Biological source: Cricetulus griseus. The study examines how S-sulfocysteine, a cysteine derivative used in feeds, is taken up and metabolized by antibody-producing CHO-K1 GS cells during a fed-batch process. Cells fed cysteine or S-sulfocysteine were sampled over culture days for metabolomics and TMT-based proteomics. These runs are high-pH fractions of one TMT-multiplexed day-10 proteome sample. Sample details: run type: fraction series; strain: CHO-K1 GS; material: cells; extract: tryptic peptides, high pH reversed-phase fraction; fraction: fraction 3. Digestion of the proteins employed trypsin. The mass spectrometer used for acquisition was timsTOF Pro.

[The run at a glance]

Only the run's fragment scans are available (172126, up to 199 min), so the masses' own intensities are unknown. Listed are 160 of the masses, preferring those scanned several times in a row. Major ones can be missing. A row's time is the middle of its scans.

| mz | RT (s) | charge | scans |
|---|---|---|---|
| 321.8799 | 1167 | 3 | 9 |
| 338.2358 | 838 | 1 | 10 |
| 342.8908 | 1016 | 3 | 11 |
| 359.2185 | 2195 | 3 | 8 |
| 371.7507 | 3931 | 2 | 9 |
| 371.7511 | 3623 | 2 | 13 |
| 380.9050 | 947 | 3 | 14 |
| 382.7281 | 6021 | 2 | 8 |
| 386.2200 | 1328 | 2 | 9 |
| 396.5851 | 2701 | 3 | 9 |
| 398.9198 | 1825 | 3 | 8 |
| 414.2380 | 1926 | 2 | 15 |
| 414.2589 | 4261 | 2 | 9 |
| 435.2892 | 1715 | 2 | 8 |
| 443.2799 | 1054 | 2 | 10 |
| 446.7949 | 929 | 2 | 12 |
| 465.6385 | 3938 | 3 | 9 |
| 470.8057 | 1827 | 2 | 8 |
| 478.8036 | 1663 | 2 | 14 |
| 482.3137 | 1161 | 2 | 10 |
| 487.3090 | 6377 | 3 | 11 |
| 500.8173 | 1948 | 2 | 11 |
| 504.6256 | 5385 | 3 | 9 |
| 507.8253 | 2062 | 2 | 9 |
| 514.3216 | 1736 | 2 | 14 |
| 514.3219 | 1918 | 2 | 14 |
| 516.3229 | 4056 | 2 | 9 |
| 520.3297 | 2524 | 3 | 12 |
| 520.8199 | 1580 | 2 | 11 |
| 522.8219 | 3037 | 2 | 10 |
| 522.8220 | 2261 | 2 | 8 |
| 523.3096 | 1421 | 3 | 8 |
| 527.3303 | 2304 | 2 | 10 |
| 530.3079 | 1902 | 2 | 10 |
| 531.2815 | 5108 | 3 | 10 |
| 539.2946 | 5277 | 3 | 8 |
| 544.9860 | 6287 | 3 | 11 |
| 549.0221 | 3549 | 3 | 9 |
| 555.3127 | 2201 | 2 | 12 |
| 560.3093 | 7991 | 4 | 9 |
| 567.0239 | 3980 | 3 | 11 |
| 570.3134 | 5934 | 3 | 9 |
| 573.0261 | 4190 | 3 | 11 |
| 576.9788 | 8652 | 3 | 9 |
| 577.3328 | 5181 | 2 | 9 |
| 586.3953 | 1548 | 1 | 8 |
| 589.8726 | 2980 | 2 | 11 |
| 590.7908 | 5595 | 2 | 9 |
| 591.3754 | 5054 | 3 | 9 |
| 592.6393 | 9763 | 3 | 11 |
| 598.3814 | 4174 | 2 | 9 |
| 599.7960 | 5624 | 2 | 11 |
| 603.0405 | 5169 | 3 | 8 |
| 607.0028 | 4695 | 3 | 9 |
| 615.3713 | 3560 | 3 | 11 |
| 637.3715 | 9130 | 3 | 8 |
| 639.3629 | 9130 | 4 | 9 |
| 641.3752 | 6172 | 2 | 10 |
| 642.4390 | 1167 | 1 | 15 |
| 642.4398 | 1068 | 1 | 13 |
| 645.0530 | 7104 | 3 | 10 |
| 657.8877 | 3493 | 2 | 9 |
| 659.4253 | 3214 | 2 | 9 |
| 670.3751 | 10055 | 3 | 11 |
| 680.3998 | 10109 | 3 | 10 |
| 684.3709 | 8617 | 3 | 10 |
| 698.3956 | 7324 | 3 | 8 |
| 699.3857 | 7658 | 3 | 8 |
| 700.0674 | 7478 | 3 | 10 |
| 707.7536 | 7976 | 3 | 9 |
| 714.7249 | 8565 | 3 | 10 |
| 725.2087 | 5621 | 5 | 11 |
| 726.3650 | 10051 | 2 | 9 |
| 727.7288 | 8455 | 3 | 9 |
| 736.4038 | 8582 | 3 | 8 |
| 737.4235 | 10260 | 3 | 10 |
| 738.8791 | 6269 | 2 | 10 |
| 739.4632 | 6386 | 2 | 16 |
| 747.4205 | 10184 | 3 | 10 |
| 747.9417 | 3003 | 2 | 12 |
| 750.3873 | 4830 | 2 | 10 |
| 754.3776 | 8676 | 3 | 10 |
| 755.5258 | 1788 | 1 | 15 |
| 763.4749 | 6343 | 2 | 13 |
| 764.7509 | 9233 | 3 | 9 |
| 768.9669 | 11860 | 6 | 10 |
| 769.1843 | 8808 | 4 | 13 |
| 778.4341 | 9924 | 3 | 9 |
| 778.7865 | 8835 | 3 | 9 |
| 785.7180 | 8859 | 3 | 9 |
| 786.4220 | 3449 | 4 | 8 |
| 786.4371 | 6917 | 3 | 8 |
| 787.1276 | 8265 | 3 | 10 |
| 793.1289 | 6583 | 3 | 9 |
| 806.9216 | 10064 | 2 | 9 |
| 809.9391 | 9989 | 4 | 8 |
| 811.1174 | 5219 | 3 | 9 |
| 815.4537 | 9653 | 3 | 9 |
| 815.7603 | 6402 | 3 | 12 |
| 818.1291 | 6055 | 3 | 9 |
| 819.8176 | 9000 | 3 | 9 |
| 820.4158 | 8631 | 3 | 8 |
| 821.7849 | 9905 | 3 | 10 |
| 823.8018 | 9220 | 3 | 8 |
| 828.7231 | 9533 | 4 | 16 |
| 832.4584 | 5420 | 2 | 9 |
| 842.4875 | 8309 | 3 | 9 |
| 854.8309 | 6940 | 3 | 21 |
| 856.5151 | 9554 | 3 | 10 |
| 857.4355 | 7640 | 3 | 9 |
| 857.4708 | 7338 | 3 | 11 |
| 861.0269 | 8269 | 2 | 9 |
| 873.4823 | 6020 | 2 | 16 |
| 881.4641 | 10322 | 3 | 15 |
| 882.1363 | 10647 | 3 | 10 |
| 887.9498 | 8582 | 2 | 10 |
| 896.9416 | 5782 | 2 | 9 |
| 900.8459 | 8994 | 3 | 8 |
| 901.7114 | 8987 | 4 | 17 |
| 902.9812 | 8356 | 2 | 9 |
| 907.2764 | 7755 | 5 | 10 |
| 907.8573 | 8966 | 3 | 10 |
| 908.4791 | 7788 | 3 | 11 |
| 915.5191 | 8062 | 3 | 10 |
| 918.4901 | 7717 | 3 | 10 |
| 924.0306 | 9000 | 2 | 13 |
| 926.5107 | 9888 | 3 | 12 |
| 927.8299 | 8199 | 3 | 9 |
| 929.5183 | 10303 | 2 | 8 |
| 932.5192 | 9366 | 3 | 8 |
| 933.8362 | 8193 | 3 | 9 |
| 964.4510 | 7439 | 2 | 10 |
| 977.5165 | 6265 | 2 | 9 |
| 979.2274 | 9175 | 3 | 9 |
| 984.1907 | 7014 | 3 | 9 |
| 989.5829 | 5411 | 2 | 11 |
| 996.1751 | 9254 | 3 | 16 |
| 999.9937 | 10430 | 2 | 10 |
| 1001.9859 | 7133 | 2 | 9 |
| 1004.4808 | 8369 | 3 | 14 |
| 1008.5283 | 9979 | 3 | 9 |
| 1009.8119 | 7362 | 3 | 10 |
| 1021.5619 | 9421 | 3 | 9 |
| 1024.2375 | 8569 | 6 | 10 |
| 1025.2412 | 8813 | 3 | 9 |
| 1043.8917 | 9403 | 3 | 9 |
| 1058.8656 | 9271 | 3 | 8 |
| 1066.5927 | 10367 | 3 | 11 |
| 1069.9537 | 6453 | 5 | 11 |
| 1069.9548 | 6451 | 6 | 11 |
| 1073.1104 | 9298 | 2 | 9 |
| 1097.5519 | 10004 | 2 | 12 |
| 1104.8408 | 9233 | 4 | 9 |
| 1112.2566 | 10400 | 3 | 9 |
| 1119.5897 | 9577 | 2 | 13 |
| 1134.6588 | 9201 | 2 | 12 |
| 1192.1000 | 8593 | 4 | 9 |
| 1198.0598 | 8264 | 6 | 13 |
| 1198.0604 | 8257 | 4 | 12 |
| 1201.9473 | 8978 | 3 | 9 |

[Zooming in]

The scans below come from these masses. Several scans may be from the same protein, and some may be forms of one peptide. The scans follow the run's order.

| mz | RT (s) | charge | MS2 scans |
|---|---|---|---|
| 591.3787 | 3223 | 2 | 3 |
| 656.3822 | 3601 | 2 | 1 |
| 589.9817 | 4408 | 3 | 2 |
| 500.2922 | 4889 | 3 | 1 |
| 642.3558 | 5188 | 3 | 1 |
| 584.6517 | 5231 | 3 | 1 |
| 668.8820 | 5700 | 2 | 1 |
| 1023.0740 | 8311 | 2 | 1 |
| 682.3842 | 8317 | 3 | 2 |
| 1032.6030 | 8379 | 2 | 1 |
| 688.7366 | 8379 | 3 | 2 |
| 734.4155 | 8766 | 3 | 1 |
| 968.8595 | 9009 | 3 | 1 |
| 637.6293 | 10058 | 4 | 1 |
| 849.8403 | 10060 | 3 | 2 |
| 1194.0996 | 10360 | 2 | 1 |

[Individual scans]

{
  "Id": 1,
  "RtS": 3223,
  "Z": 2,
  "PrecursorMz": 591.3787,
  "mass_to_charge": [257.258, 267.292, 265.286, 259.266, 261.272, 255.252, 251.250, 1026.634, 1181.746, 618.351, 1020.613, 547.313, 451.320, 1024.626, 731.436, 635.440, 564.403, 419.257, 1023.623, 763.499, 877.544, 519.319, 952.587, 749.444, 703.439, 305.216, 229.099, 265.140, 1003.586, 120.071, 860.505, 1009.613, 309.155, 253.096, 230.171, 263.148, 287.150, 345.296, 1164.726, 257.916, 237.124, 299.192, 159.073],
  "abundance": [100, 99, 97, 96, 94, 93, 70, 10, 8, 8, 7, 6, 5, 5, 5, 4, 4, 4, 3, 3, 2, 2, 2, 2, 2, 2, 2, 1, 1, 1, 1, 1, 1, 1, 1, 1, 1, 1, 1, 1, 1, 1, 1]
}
Explained peaks: 305.216 (whole tag) | 419.257 (b2) | 451.320 (y1) | 519.319 (a4) | 547.313 (b4) | 564.403 (y2) | 618.351 (b5) | 635.440 (y3) | 703.439 (a6) | 731.436 (b6) | 763.499 (y5) | 1181.746 (precursor)
ID: (+304.21)-GGGAALK(+304.21) 90%

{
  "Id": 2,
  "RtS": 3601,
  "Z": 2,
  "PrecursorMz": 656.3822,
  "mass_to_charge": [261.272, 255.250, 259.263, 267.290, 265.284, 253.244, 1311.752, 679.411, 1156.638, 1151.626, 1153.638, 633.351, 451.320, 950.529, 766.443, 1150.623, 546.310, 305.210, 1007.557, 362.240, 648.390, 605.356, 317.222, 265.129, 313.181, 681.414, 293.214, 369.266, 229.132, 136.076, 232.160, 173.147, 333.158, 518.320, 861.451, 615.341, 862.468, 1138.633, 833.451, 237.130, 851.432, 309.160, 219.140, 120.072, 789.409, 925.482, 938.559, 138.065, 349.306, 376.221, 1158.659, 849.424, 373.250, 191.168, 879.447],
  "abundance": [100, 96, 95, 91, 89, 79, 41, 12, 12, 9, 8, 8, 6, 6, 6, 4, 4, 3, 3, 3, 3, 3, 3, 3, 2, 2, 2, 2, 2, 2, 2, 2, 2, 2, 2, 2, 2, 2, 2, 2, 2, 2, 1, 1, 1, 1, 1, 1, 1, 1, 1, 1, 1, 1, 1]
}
Explained peaks: 362.240 (b1) | 451.320 (y1) | 518.320 (a3) | 605.356 (a4) | 615.341 (b4-H2O) | 633.351 (b4) | 679.411 (y3) | 766.443 (y4) | 833.451 (a6) | 861.451 (b6) | 950.529 (y6) | 1311.752 (precursor)
ID: (+304.21)-GPSSPMK(+304.21) 90%

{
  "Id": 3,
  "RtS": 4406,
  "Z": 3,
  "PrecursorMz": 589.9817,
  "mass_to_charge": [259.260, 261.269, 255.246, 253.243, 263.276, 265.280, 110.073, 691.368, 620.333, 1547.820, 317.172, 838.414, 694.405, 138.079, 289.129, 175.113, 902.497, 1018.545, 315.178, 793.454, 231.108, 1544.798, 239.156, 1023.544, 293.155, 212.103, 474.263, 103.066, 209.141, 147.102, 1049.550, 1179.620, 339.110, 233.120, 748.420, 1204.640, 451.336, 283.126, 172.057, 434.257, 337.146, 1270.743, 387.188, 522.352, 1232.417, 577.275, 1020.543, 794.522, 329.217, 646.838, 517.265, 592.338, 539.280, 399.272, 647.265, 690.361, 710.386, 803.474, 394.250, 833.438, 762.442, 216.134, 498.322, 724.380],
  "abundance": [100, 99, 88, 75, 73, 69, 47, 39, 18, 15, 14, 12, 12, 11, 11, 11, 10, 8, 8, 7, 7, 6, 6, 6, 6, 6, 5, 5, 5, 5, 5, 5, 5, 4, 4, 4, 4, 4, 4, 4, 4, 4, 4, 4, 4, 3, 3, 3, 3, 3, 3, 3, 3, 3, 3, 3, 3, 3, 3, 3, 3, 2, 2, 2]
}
Explained peaks: 110.073 (immonium H) | 434.257 (b1) | 522.352 (y2) | 539.280 (y7^2+) | 592.338 (a2) | 620.333 (b2) | 691.368 (b3) | 694.405 (y4) | 793.454 (y5) | 838.414 (b4)
ID: (+304.21)-EWAM(+15.99)HVGDAK(+304.21) 98%

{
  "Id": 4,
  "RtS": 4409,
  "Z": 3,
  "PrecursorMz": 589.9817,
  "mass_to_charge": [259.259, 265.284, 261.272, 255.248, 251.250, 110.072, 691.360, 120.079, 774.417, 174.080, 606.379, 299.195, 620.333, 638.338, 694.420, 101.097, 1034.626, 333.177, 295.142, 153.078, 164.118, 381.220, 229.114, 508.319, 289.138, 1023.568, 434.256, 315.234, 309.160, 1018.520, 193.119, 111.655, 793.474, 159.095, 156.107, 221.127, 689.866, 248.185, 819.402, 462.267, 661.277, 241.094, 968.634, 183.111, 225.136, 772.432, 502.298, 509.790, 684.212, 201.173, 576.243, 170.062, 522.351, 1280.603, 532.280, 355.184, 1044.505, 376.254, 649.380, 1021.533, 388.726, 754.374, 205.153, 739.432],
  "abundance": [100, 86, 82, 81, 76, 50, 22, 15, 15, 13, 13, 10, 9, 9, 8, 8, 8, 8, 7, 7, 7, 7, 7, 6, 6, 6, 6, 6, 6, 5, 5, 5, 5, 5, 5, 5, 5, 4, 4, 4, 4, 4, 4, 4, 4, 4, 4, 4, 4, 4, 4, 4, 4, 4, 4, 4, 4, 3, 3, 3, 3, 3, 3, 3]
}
Same precursor as scan 3 and at about the same time. Recurring here: that scan's b1, b2, b3 and y2.
Explained peaks: 110.072 (immonium H) | 388.726 (y5-NH3^2+) | 434.256 (b1) | 522.351 (y2) | 620.333 (b2) | 691.360 (b3) | 793.474 (y5)
ID: (+304.21)-EWAM(+15.99)HVGDAK(+304.21) 90%

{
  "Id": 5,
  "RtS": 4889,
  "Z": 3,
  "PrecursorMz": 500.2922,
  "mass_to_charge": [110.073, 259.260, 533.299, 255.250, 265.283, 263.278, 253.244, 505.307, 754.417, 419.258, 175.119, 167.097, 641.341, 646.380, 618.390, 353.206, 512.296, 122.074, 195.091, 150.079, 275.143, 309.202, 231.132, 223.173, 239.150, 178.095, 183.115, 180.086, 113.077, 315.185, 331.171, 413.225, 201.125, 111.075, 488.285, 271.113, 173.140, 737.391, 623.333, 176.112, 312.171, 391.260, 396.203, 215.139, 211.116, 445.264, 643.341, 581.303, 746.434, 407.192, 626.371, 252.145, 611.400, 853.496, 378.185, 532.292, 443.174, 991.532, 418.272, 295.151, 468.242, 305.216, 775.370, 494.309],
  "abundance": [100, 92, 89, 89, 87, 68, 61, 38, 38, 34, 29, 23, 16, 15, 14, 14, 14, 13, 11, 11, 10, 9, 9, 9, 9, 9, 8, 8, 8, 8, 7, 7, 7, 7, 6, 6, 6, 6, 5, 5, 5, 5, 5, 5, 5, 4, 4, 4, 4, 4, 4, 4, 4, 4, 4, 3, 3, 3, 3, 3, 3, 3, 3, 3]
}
Explained peaks: 110.073 (immonium H) | 111.075 (immonium H iso1) | 175.119 (y1) | 295.151 (y2-NH3) | 305.216 (whole tag) | 312.171 (y5-H2O^2+) | 391.260 (a1) | 396.203 (y3-NH3) | 413.225 (y3) | 419.258 (b1) | 505.307 (a2) | 512.296 (y4) | 532.292 (y9-NH3^2+) | 533.299 (b2) | 618.390 (a3) | 623.333 (y5-H2O) | 641.341 (y5) | 646.380 (b3) | 737.391 (y6-NH3) | 754.417 (y6) | 853.496 (y7)
ID: (+304.21)-NNLVLEVTHR 99%

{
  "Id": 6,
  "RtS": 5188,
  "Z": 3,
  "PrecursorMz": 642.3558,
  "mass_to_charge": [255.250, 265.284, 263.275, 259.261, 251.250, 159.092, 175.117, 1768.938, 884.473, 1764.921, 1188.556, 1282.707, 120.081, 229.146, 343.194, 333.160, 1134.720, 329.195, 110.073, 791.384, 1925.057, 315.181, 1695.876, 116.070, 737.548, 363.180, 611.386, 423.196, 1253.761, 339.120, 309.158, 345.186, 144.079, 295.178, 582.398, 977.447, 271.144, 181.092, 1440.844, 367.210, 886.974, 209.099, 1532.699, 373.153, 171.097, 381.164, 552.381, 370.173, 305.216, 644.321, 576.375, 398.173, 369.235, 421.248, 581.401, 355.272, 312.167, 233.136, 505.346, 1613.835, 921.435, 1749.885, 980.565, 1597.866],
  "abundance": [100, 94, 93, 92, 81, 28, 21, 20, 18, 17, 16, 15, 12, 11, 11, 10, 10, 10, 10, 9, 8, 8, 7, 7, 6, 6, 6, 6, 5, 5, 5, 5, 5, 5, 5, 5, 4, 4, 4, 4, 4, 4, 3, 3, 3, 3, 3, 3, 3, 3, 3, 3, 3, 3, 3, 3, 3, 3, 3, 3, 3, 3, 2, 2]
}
Explained peaks: 120.081 (immonium F) | 159.092 (immonium W) | 175.117 (y1) | 305.216 (whole tag) | 312.167 (y3-NH3) | 329.195 (y3) | 644.321 (y5) | 791.384 (y6) | 977.447 (y8) | 1188.556 (y10) | 1925.057 (precursor)
ID: (+304.21)-K(+304.21)PNGEFWEPGR 90%

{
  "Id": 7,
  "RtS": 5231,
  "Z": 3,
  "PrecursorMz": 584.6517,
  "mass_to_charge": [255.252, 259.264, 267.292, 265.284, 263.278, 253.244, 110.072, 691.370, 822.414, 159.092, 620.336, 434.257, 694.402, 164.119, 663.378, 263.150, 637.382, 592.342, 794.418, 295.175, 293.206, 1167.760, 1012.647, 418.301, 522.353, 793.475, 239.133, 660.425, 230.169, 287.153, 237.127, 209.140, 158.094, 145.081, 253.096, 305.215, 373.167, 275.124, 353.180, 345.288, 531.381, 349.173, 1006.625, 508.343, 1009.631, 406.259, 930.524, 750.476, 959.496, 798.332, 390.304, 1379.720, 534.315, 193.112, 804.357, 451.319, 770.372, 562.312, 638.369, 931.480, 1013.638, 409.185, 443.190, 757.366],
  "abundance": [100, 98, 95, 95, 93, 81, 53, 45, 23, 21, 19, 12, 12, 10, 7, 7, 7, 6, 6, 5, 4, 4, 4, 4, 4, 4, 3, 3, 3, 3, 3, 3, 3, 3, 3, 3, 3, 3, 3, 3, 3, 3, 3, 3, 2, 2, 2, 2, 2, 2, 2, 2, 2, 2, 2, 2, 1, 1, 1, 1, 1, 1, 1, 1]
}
Against scan 3, the neutral mass is about 15.99 Da lighter. The peaks in common include that scan's b1, b2, b3, y2 and y4. Shifted by that mass: scan 3's b4 to 822.414.
Explained peaks: 110.072 (immonium H) | 159.092 (immonium W) | 305.215 (whole tag) | 406.259 (a1) | 409.185 (internal HVGD) | 434.257 (b1) | 451.319 (y1) | 522.353 (y2) | 592.342 (a2) | 620.336 (b2) | 637.382 (y3) | 663.378 (a3) | 691.370 (b3) | 694.402 (y4) | 793.475 (y5) | 794.418 (a4) | 822.414 (b4) | 930.524 (y6)
ID: (+304.21)-EWAMHVGDAK(+304.21) 99%

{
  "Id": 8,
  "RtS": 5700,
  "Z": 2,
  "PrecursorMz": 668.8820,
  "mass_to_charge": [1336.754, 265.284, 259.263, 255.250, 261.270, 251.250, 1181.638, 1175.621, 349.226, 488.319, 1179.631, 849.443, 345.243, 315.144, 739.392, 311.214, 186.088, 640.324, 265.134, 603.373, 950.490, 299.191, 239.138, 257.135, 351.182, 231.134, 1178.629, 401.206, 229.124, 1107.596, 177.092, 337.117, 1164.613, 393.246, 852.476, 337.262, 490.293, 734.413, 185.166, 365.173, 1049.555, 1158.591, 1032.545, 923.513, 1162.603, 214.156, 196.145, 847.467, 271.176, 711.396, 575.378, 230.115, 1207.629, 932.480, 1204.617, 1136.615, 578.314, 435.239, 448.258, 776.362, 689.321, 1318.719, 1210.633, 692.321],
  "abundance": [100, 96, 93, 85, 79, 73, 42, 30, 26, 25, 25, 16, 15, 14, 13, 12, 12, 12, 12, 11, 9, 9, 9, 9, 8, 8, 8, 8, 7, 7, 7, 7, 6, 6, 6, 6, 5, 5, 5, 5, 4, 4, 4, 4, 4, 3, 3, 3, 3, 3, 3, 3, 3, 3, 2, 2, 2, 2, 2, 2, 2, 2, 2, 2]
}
Explained peaks: 271.176 (y2-NH3) | 488.319 (y4) | 490.293 (b2) | 575.378 (a3) | 603.373 (b3) | 734.413 (b4) | 847.467 (y7) | 849.443 (b5) | 932.480 (b6-H2O) | 950.490 (b6) | 1049.555 (b7) | 1336.754 (precursor)
ID: (+304.21)-GQIMDTVIR 90%
Apparently also in the isolation window: (+304.21)-GYDVIAQAQSGTGK(+304.21), charge 3, m/z 668.37; its peaks: 640.324 (b3) | 739.392 (b4) | 852.476 (b5) | 923.513 (b6)

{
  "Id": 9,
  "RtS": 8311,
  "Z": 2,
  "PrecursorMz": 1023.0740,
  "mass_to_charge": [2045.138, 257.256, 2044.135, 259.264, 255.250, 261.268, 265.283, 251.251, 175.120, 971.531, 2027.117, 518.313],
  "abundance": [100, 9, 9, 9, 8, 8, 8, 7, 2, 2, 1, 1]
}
Explained peaks: 175.120 (y1) | 518.313 (y4) | 971.531 (y8) | 2045.138 (precursor)
ID: (+304.21)-EVASQVGVPLQDLMVR 60%; else something else 40%

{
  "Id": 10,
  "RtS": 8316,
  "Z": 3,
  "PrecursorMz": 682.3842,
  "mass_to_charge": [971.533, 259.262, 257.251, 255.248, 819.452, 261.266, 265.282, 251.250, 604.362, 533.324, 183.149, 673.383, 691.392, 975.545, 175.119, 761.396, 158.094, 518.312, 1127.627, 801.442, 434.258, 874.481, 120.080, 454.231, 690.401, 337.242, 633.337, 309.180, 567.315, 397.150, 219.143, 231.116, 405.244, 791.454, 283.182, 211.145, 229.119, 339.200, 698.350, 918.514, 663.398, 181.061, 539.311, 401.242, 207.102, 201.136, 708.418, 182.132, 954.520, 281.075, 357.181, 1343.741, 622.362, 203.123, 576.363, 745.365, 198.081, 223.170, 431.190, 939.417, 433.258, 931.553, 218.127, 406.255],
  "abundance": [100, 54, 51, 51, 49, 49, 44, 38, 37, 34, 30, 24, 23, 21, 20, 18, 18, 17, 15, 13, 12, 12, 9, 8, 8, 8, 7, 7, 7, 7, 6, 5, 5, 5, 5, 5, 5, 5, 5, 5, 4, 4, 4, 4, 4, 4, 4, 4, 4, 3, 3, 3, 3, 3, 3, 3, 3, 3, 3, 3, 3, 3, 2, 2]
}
Explained peaks: 158.094 (y1-NH3) | 175.119 (y1) | 183.149 (internal PL-CO) | 203.123 (internal MV-CO) | 211.145 (internal PL) | 229.119 (internal DL) | 231.116 (internal MV) | 339.200 (internal PLQ) | 434.258 (b1) | 454.231 (internal PLQD) | 518.312 (y4) | 533.324 (b2) | 567.315 (internal PLQDL) | 576.363 (a3) | 604.362 (b3) | 633.337 (y5) | 663.398 (a4) | 673.383 (b4-H2O) | 691.392 (b4) | 698.350 (internal PLQDLM) | 761.396 (y6) | 791.454 (a5) | 801.442 (b5-H2O) | 819.452 (b5) | 874.481 (y7) | 918.514 (b6) | 971.533 (y8) | 975.545 (b7) | 1127.627 (y10)
ID: (+304.21)-EVASQVGVPLQDLMVR 99%

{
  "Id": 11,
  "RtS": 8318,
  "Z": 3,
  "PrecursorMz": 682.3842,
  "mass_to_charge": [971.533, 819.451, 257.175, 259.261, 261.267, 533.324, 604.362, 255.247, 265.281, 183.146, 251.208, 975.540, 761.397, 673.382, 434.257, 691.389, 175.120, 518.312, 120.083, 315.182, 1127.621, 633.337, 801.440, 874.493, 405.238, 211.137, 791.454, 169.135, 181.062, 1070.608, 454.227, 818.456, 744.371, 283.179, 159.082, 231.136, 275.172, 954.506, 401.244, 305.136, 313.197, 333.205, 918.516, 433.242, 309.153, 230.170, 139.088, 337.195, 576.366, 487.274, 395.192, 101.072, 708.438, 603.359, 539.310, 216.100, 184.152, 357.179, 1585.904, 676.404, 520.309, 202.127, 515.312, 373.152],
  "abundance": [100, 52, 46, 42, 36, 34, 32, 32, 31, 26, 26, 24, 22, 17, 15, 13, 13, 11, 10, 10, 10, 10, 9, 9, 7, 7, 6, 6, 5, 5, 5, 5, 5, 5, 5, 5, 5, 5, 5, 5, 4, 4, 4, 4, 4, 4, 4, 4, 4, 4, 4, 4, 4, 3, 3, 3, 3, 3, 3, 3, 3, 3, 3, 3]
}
The same precursor as scan 10 and at about the same time. Shared peaks include that scan's b6, b7, y1, y4, y5, y6, y8 and y10.
Explained peaks: 101.072 (immonium Q) | 175.120 (y1) | 357.179 (internal LQD) | 434.257 (b1) | 454.227 (internal PLQD) | 515.312 (b2-H2O) | 518.312 (y4) | 533.324 (b2) | 576.366 (a3) | 604.362 (b3) | 633.337 (y5) | 673.382 (b4-H2O) | 691.389 (b4) | 744.371 (y6-NH3) | 761.397 (y6) | 791.454 (a5) | 801.440 (b5-H2O) | 819.451 (b5) | 918.516 (b6) | 954.506 (y8-NH3) | 971.533 (y8) | 975.540 (b7) | 1070.608 (y9) | 1127.621 (y10)
ID: (+304.21)-EVASQVGVPLQDLMVR 99%

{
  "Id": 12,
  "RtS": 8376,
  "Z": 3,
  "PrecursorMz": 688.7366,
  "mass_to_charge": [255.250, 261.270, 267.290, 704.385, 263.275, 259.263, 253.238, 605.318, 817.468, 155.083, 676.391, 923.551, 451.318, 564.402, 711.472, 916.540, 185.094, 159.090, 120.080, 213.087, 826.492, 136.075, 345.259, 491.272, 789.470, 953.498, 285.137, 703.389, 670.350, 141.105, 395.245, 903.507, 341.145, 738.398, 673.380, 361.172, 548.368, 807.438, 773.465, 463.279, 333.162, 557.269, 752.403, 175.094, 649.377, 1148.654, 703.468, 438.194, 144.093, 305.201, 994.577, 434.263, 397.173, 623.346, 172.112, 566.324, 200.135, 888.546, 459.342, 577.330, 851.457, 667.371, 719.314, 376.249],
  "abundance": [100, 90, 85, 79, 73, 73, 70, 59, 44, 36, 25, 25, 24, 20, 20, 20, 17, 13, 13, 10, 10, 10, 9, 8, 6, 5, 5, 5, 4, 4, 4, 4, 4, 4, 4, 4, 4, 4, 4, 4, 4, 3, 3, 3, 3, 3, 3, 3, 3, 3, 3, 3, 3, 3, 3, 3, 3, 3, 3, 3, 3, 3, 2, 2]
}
Explained peaks: 120.080 (immonium F) | 341.145 (internal GAPD) | 376.249 (b1) | 438.194 (internal PGAPD) | 451.318 (y1) | 463.279 (a2) | 491.272 (b2) | 564.402 (y2) | 566.324 (y8-NH3^2+) | 577.330 (a3) | 605.318 (b3) | 676.391 (a4) | 704.385 (b4) | 711.472 (y3) | 789.470 (a5) | 817.468 (b5) | 826.492 (y4) | 888.546 (a6) | 916.540 (b6) | 923.551 (y5) | 994.577 (y6) | 1148.654 (y8)
ID: (+304.21)-ADNVIVPGAPDFLK(+304.21) 99%

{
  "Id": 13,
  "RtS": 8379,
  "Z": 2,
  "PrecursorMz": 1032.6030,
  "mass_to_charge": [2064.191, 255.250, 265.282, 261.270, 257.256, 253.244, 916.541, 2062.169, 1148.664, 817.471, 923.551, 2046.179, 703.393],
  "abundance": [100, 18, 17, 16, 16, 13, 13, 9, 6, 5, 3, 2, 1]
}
Same neutral mass as scan 12, in a different charge state and at about the same time. The peaks in common include that scan's b5, b6, y5 and y8.
Explained peaks: 817.471 (b5) | 916.541 (b6) | 923.551 (y5) | 1148.664 (y8) | 2064.191 (precursor)
ID: (+304.21)-ADNVIVPGAPDFLK(+304.21) 60%; else something else 40%

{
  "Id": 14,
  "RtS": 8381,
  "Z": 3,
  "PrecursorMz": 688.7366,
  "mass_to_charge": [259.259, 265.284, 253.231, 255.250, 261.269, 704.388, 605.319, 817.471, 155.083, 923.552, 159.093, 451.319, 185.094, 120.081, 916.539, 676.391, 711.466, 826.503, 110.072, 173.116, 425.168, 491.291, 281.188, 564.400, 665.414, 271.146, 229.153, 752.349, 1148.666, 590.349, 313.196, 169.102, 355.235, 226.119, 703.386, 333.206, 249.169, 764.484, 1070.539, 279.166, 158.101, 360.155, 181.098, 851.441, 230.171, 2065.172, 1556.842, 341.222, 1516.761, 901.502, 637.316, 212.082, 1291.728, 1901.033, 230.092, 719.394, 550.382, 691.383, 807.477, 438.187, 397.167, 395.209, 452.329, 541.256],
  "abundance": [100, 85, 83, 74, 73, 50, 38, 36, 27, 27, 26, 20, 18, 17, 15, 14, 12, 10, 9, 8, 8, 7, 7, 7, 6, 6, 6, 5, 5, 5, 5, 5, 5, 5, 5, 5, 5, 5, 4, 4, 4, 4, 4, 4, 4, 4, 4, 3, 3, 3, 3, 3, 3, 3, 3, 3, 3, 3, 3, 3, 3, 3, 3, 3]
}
Same precursor as scan 12 and at about the same time. Shared peaks include that scan's b5, b6, y1, y2, y3, y4, y5 and y8.
Explained peaks: 120.081 (immonium F) | 226.119 (internal PGA) | 360.155 (internal PDF) | 451.319 (y1) | 564.400 (y2) | 605.319 (b3) | 676.391 (a4) | 704.388 (b4) | 711.466 (y3) | 817.471 (b5) | 826.503 (y4) | 916.539 (b6) | 923.552 (y5) | 1148.666 (y8)
ID: (+304.21)-ADNVIVPGAPDFLK(+304.21) 99%

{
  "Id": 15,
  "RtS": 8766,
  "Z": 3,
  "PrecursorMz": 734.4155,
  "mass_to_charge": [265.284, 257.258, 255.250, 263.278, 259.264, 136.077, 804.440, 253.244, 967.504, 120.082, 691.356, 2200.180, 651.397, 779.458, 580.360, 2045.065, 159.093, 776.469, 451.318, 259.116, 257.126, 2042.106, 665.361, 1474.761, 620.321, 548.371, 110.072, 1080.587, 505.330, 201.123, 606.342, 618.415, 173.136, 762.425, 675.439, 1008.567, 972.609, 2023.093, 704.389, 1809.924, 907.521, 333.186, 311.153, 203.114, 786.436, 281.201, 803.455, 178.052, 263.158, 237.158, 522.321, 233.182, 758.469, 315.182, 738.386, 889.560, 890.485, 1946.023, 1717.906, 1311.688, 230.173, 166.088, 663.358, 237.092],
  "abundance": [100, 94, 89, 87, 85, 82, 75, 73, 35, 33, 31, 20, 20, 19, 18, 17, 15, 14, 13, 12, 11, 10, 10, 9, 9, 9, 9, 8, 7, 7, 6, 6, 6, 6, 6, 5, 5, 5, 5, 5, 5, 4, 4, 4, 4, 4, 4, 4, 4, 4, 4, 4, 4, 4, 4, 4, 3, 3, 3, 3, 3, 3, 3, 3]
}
Explained peaks: 136.077 (immonium Y) | 451.318 (y1) | 580.360 (y2) | 620.321 (b3) | 651.397 (y3) | 663.358 (a4) | 691.356 (b4) | 762.425 (y4-NH3) | 779.458 (y4) | 786.436 (b5-H2O) | 804.440 (b5) | 890.485 (y5-NH3) | 907.521 (y5) | 967.504 (b6) | 1008.567 (y6) | 1080.587 (b7)
ID: (+304.21)-AEDALYLLTQQAEK(+304.21) 99%

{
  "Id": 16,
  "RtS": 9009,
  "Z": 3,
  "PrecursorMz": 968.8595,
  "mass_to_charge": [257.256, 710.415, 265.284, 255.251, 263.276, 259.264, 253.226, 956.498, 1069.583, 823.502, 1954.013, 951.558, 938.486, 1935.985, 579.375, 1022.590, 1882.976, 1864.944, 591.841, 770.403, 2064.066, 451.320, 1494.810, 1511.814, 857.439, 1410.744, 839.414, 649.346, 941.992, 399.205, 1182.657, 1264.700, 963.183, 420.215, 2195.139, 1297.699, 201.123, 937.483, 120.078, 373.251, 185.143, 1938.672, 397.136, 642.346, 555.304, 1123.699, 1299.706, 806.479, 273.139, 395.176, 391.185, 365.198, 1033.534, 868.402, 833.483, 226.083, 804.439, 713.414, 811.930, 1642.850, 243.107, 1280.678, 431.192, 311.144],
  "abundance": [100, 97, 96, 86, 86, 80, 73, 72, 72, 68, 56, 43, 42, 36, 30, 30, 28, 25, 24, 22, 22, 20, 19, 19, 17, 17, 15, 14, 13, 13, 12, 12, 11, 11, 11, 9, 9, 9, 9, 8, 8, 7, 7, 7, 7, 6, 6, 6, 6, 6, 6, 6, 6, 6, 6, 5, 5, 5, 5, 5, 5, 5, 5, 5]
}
Explained peaks: 243.107 (internal NQ) | 451.320 (y1) | 555.304 (b2) | 579.375 (y2) | 642.346 (b3) | 710.415 (y3) | 770.403 (b4) | 804.439 (y11^2+) | 806.479 (y4-NH3) | 823.502 (y4) | 839.414 (b5-H2O) | 857.439 (b5) | 938.486 (b6-H2O) | 951.558 (y5) | 956.498 (b6) | 963.183 (precursor-NH3^3+) | 1022.590 (y6) | 1069.583 (b7) | 1182.657 (b8) | 1264.700 (y8) | 1280.678 (b9-NH3) | 1297.699 (b9) | 1494.810 (y10) | 1511.814 (b11) | 1864.944 (b14-H2O) | 1882.976 (b14) | 1935.985 (b15-H2O) | 1954.013 (b15) | 2064.066 (b16-H2O) | 2195.139 (b17)
ID: (+304.21)-SYSQSVLLDLTENQAQIMQK(+304.21) 99%

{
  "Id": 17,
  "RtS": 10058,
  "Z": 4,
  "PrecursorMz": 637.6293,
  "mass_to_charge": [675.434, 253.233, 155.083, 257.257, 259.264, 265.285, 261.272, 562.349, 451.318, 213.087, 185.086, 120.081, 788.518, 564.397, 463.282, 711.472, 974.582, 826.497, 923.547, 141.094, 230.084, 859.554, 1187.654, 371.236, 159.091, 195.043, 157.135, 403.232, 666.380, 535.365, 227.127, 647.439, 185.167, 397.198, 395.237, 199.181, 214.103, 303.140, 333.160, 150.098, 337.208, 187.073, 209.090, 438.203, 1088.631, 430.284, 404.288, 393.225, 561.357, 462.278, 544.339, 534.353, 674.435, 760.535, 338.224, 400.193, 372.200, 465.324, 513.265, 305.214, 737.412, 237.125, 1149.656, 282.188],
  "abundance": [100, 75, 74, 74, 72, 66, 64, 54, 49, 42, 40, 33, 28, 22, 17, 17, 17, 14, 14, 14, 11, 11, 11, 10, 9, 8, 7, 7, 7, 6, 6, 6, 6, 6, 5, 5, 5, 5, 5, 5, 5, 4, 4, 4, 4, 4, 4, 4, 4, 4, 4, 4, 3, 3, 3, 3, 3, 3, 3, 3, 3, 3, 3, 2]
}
Compared with scan 12, this peptide measures about 483.30 Da heavier. The peaks in common include scan 12's y1, y2, y3, y4 and y5. Moved by the same mass: scan 12's b1 to 859.554 (b6 here), b2 to 974.582 (b7 here), b3 to 1088.631 (b8 here).
Explained peaks: 120.081 (immonium F) | 305.214 (whole tag) | 451.318 (y1) | 462.278 (y5^2+) | 463.282 (b2) | 534.353 (a3) | 544.339 (b3-H2O) | 562.349 (b3) | 564.397 (y2) | 647.439 (a4) | 675.434 (b4) | 711.472 (y3) | 788.518 (b5) | 826.497 (y4) | 859.554 (b6) | 923.547 (y5) | 974.582 (b7) | 1088.631 (b8)
ID: (+304.21)-GTVLLADNVIVPGAPDFLK(+304.21) 99%

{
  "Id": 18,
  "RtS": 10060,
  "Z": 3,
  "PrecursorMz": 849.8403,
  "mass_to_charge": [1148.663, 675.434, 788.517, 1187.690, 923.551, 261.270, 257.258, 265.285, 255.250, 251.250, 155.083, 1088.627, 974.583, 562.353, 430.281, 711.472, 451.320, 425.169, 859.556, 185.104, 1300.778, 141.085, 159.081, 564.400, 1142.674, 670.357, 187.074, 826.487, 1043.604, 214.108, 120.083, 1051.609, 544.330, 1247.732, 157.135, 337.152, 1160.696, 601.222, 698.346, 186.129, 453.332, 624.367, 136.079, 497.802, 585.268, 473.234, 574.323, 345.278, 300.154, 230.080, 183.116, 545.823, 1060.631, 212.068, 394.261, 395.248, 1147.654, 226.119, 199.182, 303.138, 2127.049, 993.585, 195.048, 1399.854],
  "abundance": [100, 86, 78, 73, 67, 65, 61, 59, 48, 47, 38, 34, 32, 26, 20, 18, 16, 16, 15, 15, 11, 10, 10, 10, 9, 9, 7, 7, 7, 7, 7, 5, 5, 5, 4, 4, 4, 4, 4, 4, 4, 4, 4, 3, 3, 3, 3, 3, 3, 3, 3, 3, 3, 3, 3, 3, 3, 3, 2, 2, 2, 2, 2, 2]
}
Same neutral mass as scan 17, at another charge and at about the same time. Shared peaks include scan 17's b5, b6, b7, b8, y1, y2, y3 and y5.
Explained peaks: 120.083 (immonium F) | 155.083 (internal PG) | 226.119 (internal PGA) | 300.154 (internal LAD) | 451.320 (y1) | 497.802 (y6^2+) | 562.353 (b3) | 564.400 (y2) | 585.268 (internal PGAPDF) | 624.367 (y9^2+) | 675.434 (b4) | 711.472 (y3) | 788.517 (b5) | 859.556 (b6) | 923.551 (y5) | 974.583 (b7) | 993.585 (y16^2+) | 1051.609 (y7) | 1060.631 (a8) | 1088.627 (b8) | 1148.663 (y8) | 1187.690 (b9) | 1247.732 (y9) | 1300.778 (b10) | 1399.854 (b11)
ID: (+304.21)-GTVLLADNVIVPGAPDFLK(+304.21) 99%

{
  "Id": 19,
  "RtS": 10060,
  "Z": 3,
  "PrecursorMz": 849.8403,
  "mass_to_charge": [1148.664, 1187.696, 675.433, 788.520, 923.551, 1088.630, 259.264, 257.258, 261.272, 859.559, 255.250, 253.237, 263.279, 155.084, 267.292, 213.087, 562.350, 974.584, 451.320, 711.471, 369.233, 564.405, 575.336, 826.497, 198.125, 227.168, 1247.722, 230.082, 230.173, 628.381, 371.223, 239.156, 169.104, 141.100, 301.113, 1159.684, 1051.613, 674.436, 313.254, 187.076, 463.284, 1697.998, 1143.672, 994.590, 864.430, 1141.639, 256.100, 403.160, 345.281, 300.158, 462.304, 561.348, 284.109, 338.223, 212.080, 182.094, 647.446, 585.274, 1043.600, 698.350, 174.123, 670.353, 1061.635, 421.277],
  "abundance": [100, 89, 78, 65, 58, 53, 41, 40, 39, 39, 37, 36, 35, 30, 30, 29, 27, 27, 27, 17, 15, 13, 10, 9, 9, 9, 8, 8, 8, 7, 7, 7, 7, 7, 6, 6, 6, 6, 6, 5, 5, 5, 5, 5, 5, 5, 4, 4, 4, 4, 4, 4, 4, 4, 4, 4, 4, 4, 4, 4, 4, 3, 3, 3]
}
Same precursor as scan 18 and at about the same time. The peaks in common include that scan's b9, y1, y2, y3, y5, y7, y8 and y9.
Explained peaks: 213.087 (internal PD) | 300.158 (internal LAD) | 301.113 (internal ADN) | 451.320 (y1) | 463.284 (b2) | 562.350 (b3) | 564.405 (y2) | 647.446 (a4) | 675.433 (b4) | 711.471 (y3) | 788.520 (b5) | 826.497 (y4) | 859.559 (b6) | 923.551 (y5) | 974.584 (b7) | 994.590 (y6) | 1051.613 (y7) | 1088.630 (b8) | 1148.664 (y8) | 1187.696 (b9) | 1247.722 (y9)
ID: (+304.21)-GTVLLADNVIVPGAPDFLK(+304.21) 99%

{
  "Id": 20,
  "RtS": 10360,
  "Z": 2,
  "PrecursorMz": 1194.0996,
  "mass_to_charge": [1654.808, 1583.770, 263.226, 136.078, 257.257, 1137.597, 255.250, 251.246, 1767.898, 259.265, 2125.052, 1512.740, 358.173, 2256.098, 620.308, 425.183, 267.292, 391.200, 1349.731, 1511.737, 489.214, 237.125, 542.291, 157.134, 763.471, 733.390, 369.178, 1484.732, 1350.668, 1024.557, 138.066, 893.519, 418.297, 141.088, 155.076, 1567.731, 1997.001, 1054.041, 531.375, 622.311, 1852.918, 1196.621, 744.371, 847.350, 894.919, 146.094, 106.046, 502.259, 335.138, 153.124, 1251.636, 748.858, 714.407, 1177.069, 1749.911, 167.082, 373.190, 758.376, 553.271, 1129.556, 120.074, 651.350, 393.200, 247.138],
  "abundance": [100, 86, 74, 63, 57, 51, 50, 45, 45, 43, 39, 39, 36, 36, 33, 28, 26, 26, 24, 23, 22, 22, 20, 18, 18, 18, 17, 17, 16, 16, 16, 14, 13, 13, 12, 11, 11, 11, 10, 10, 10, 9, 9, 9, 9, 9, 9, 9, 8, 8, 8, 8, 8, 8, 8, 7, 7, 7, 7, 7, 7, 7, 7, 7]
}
Explained peaks: 136.078 (immonium Y) | 358.173 (internal TQQ) | 373.190 (y3-H2O) | 391.200 (y3) | 418.297 (b1) | 489.214 (internal TQQM) | 531.375 (b2) | 620.308 (y5) | 733.390 (y6) | 763.471 (b4) | 1137.597 (b7) | 1484.732 (a10) | 1512.740 (b10) | 1583.770 (b11) | 1654.808 (b12) | 1767.898 (b13) | 1997.001 (b15) | 2125.052 (b16) | 2256.098 (b17)
ID: (+304.21)-LLTMEMNPDYAAITQQML 99%

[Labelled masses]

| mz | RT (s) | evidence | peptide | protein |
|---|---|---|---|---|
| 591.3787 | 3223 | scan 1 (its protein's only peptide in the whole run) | (+304.21)-GGGAALK(+304.21) | Nsd1 (rests on one peptide) |
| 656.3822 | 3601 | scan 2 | (+304.21)-GPSSPMK(+304.21) | Comt |
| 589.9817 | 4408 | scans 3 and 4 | (+304.21)-EWAM(+15.99)HVGDAK(+304.21) | Comt |
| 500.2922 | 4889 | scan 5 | (+304.21)-NNLVLEVTHR | CD109 antigen (A0A061I994) |
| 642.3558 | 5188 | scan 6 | (+304.21)-K(+304.21)PNGEFWEPGR | CD109 antigen (A0A061I994) |
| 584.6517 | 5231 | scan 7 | (+304.21)-EWAMHVGDAK(+304.21) | Comt |
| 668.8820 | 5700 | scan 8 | (+304.21)-GQIMDTVIR | Comt |
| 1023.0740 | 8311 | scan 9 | (+304.21)-EVASQVGVPLQDLMVR (uncertain) | Dnpep, if the peptide is right |
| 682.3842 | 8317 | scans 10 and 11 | (+304.21)-EVASQVGVPLQDLMVR | Dnpep |
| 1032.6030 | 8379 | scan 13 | (+304.21)-ADNVIVPGAPDFLK(+304.21) (uncertain) | Comt, if the peptide is right |
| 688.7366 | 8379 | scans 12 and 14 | (+304.21)-ADNVIVPGAPDFLK(+304.21) | Comt |
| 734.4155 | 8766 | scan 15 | (+304.21)-AEDALYLLTQQAEK(+304.21) | CD109 antigen (A0A061I994) |
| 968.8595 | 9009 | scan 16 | (+304.21)-SYSQSVLLDLTENQAQIMQK(+304.21) | CD109 antigen (A0A061I994) |
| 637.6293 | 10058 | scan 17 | (+304.21)-GTVLLADNVIVPGAPDFLK(+304.21) | Comt |
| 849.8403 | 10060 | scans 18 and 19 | (+304.21)-GTVLLADNVIVPGAPDFLK(+304.21) | Comt |
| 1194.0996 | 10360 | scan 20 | (+304.21)-LLTMEMNPDYAAITQQML | Comt |

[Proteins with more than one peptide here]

- Scans 2, 3, 4, 7, 8, 12, 14, 17, 18, 19 and 20: 6 peptides of Catechol O-methyltransferase (Comt, G3HEP7). These scans cover residues 81-99, 130-147, 207-225 and 258-264 of its 265 residues. Scan 13 may belong here too.
- Scans 5, 6, 15 and 16: 4 peptides of CD109 antigen (H671_4g11682, A0A061I994). These scans cover residues 382-391, 854-873, 1017-1027 and 1099-1112 of its 1503 residues.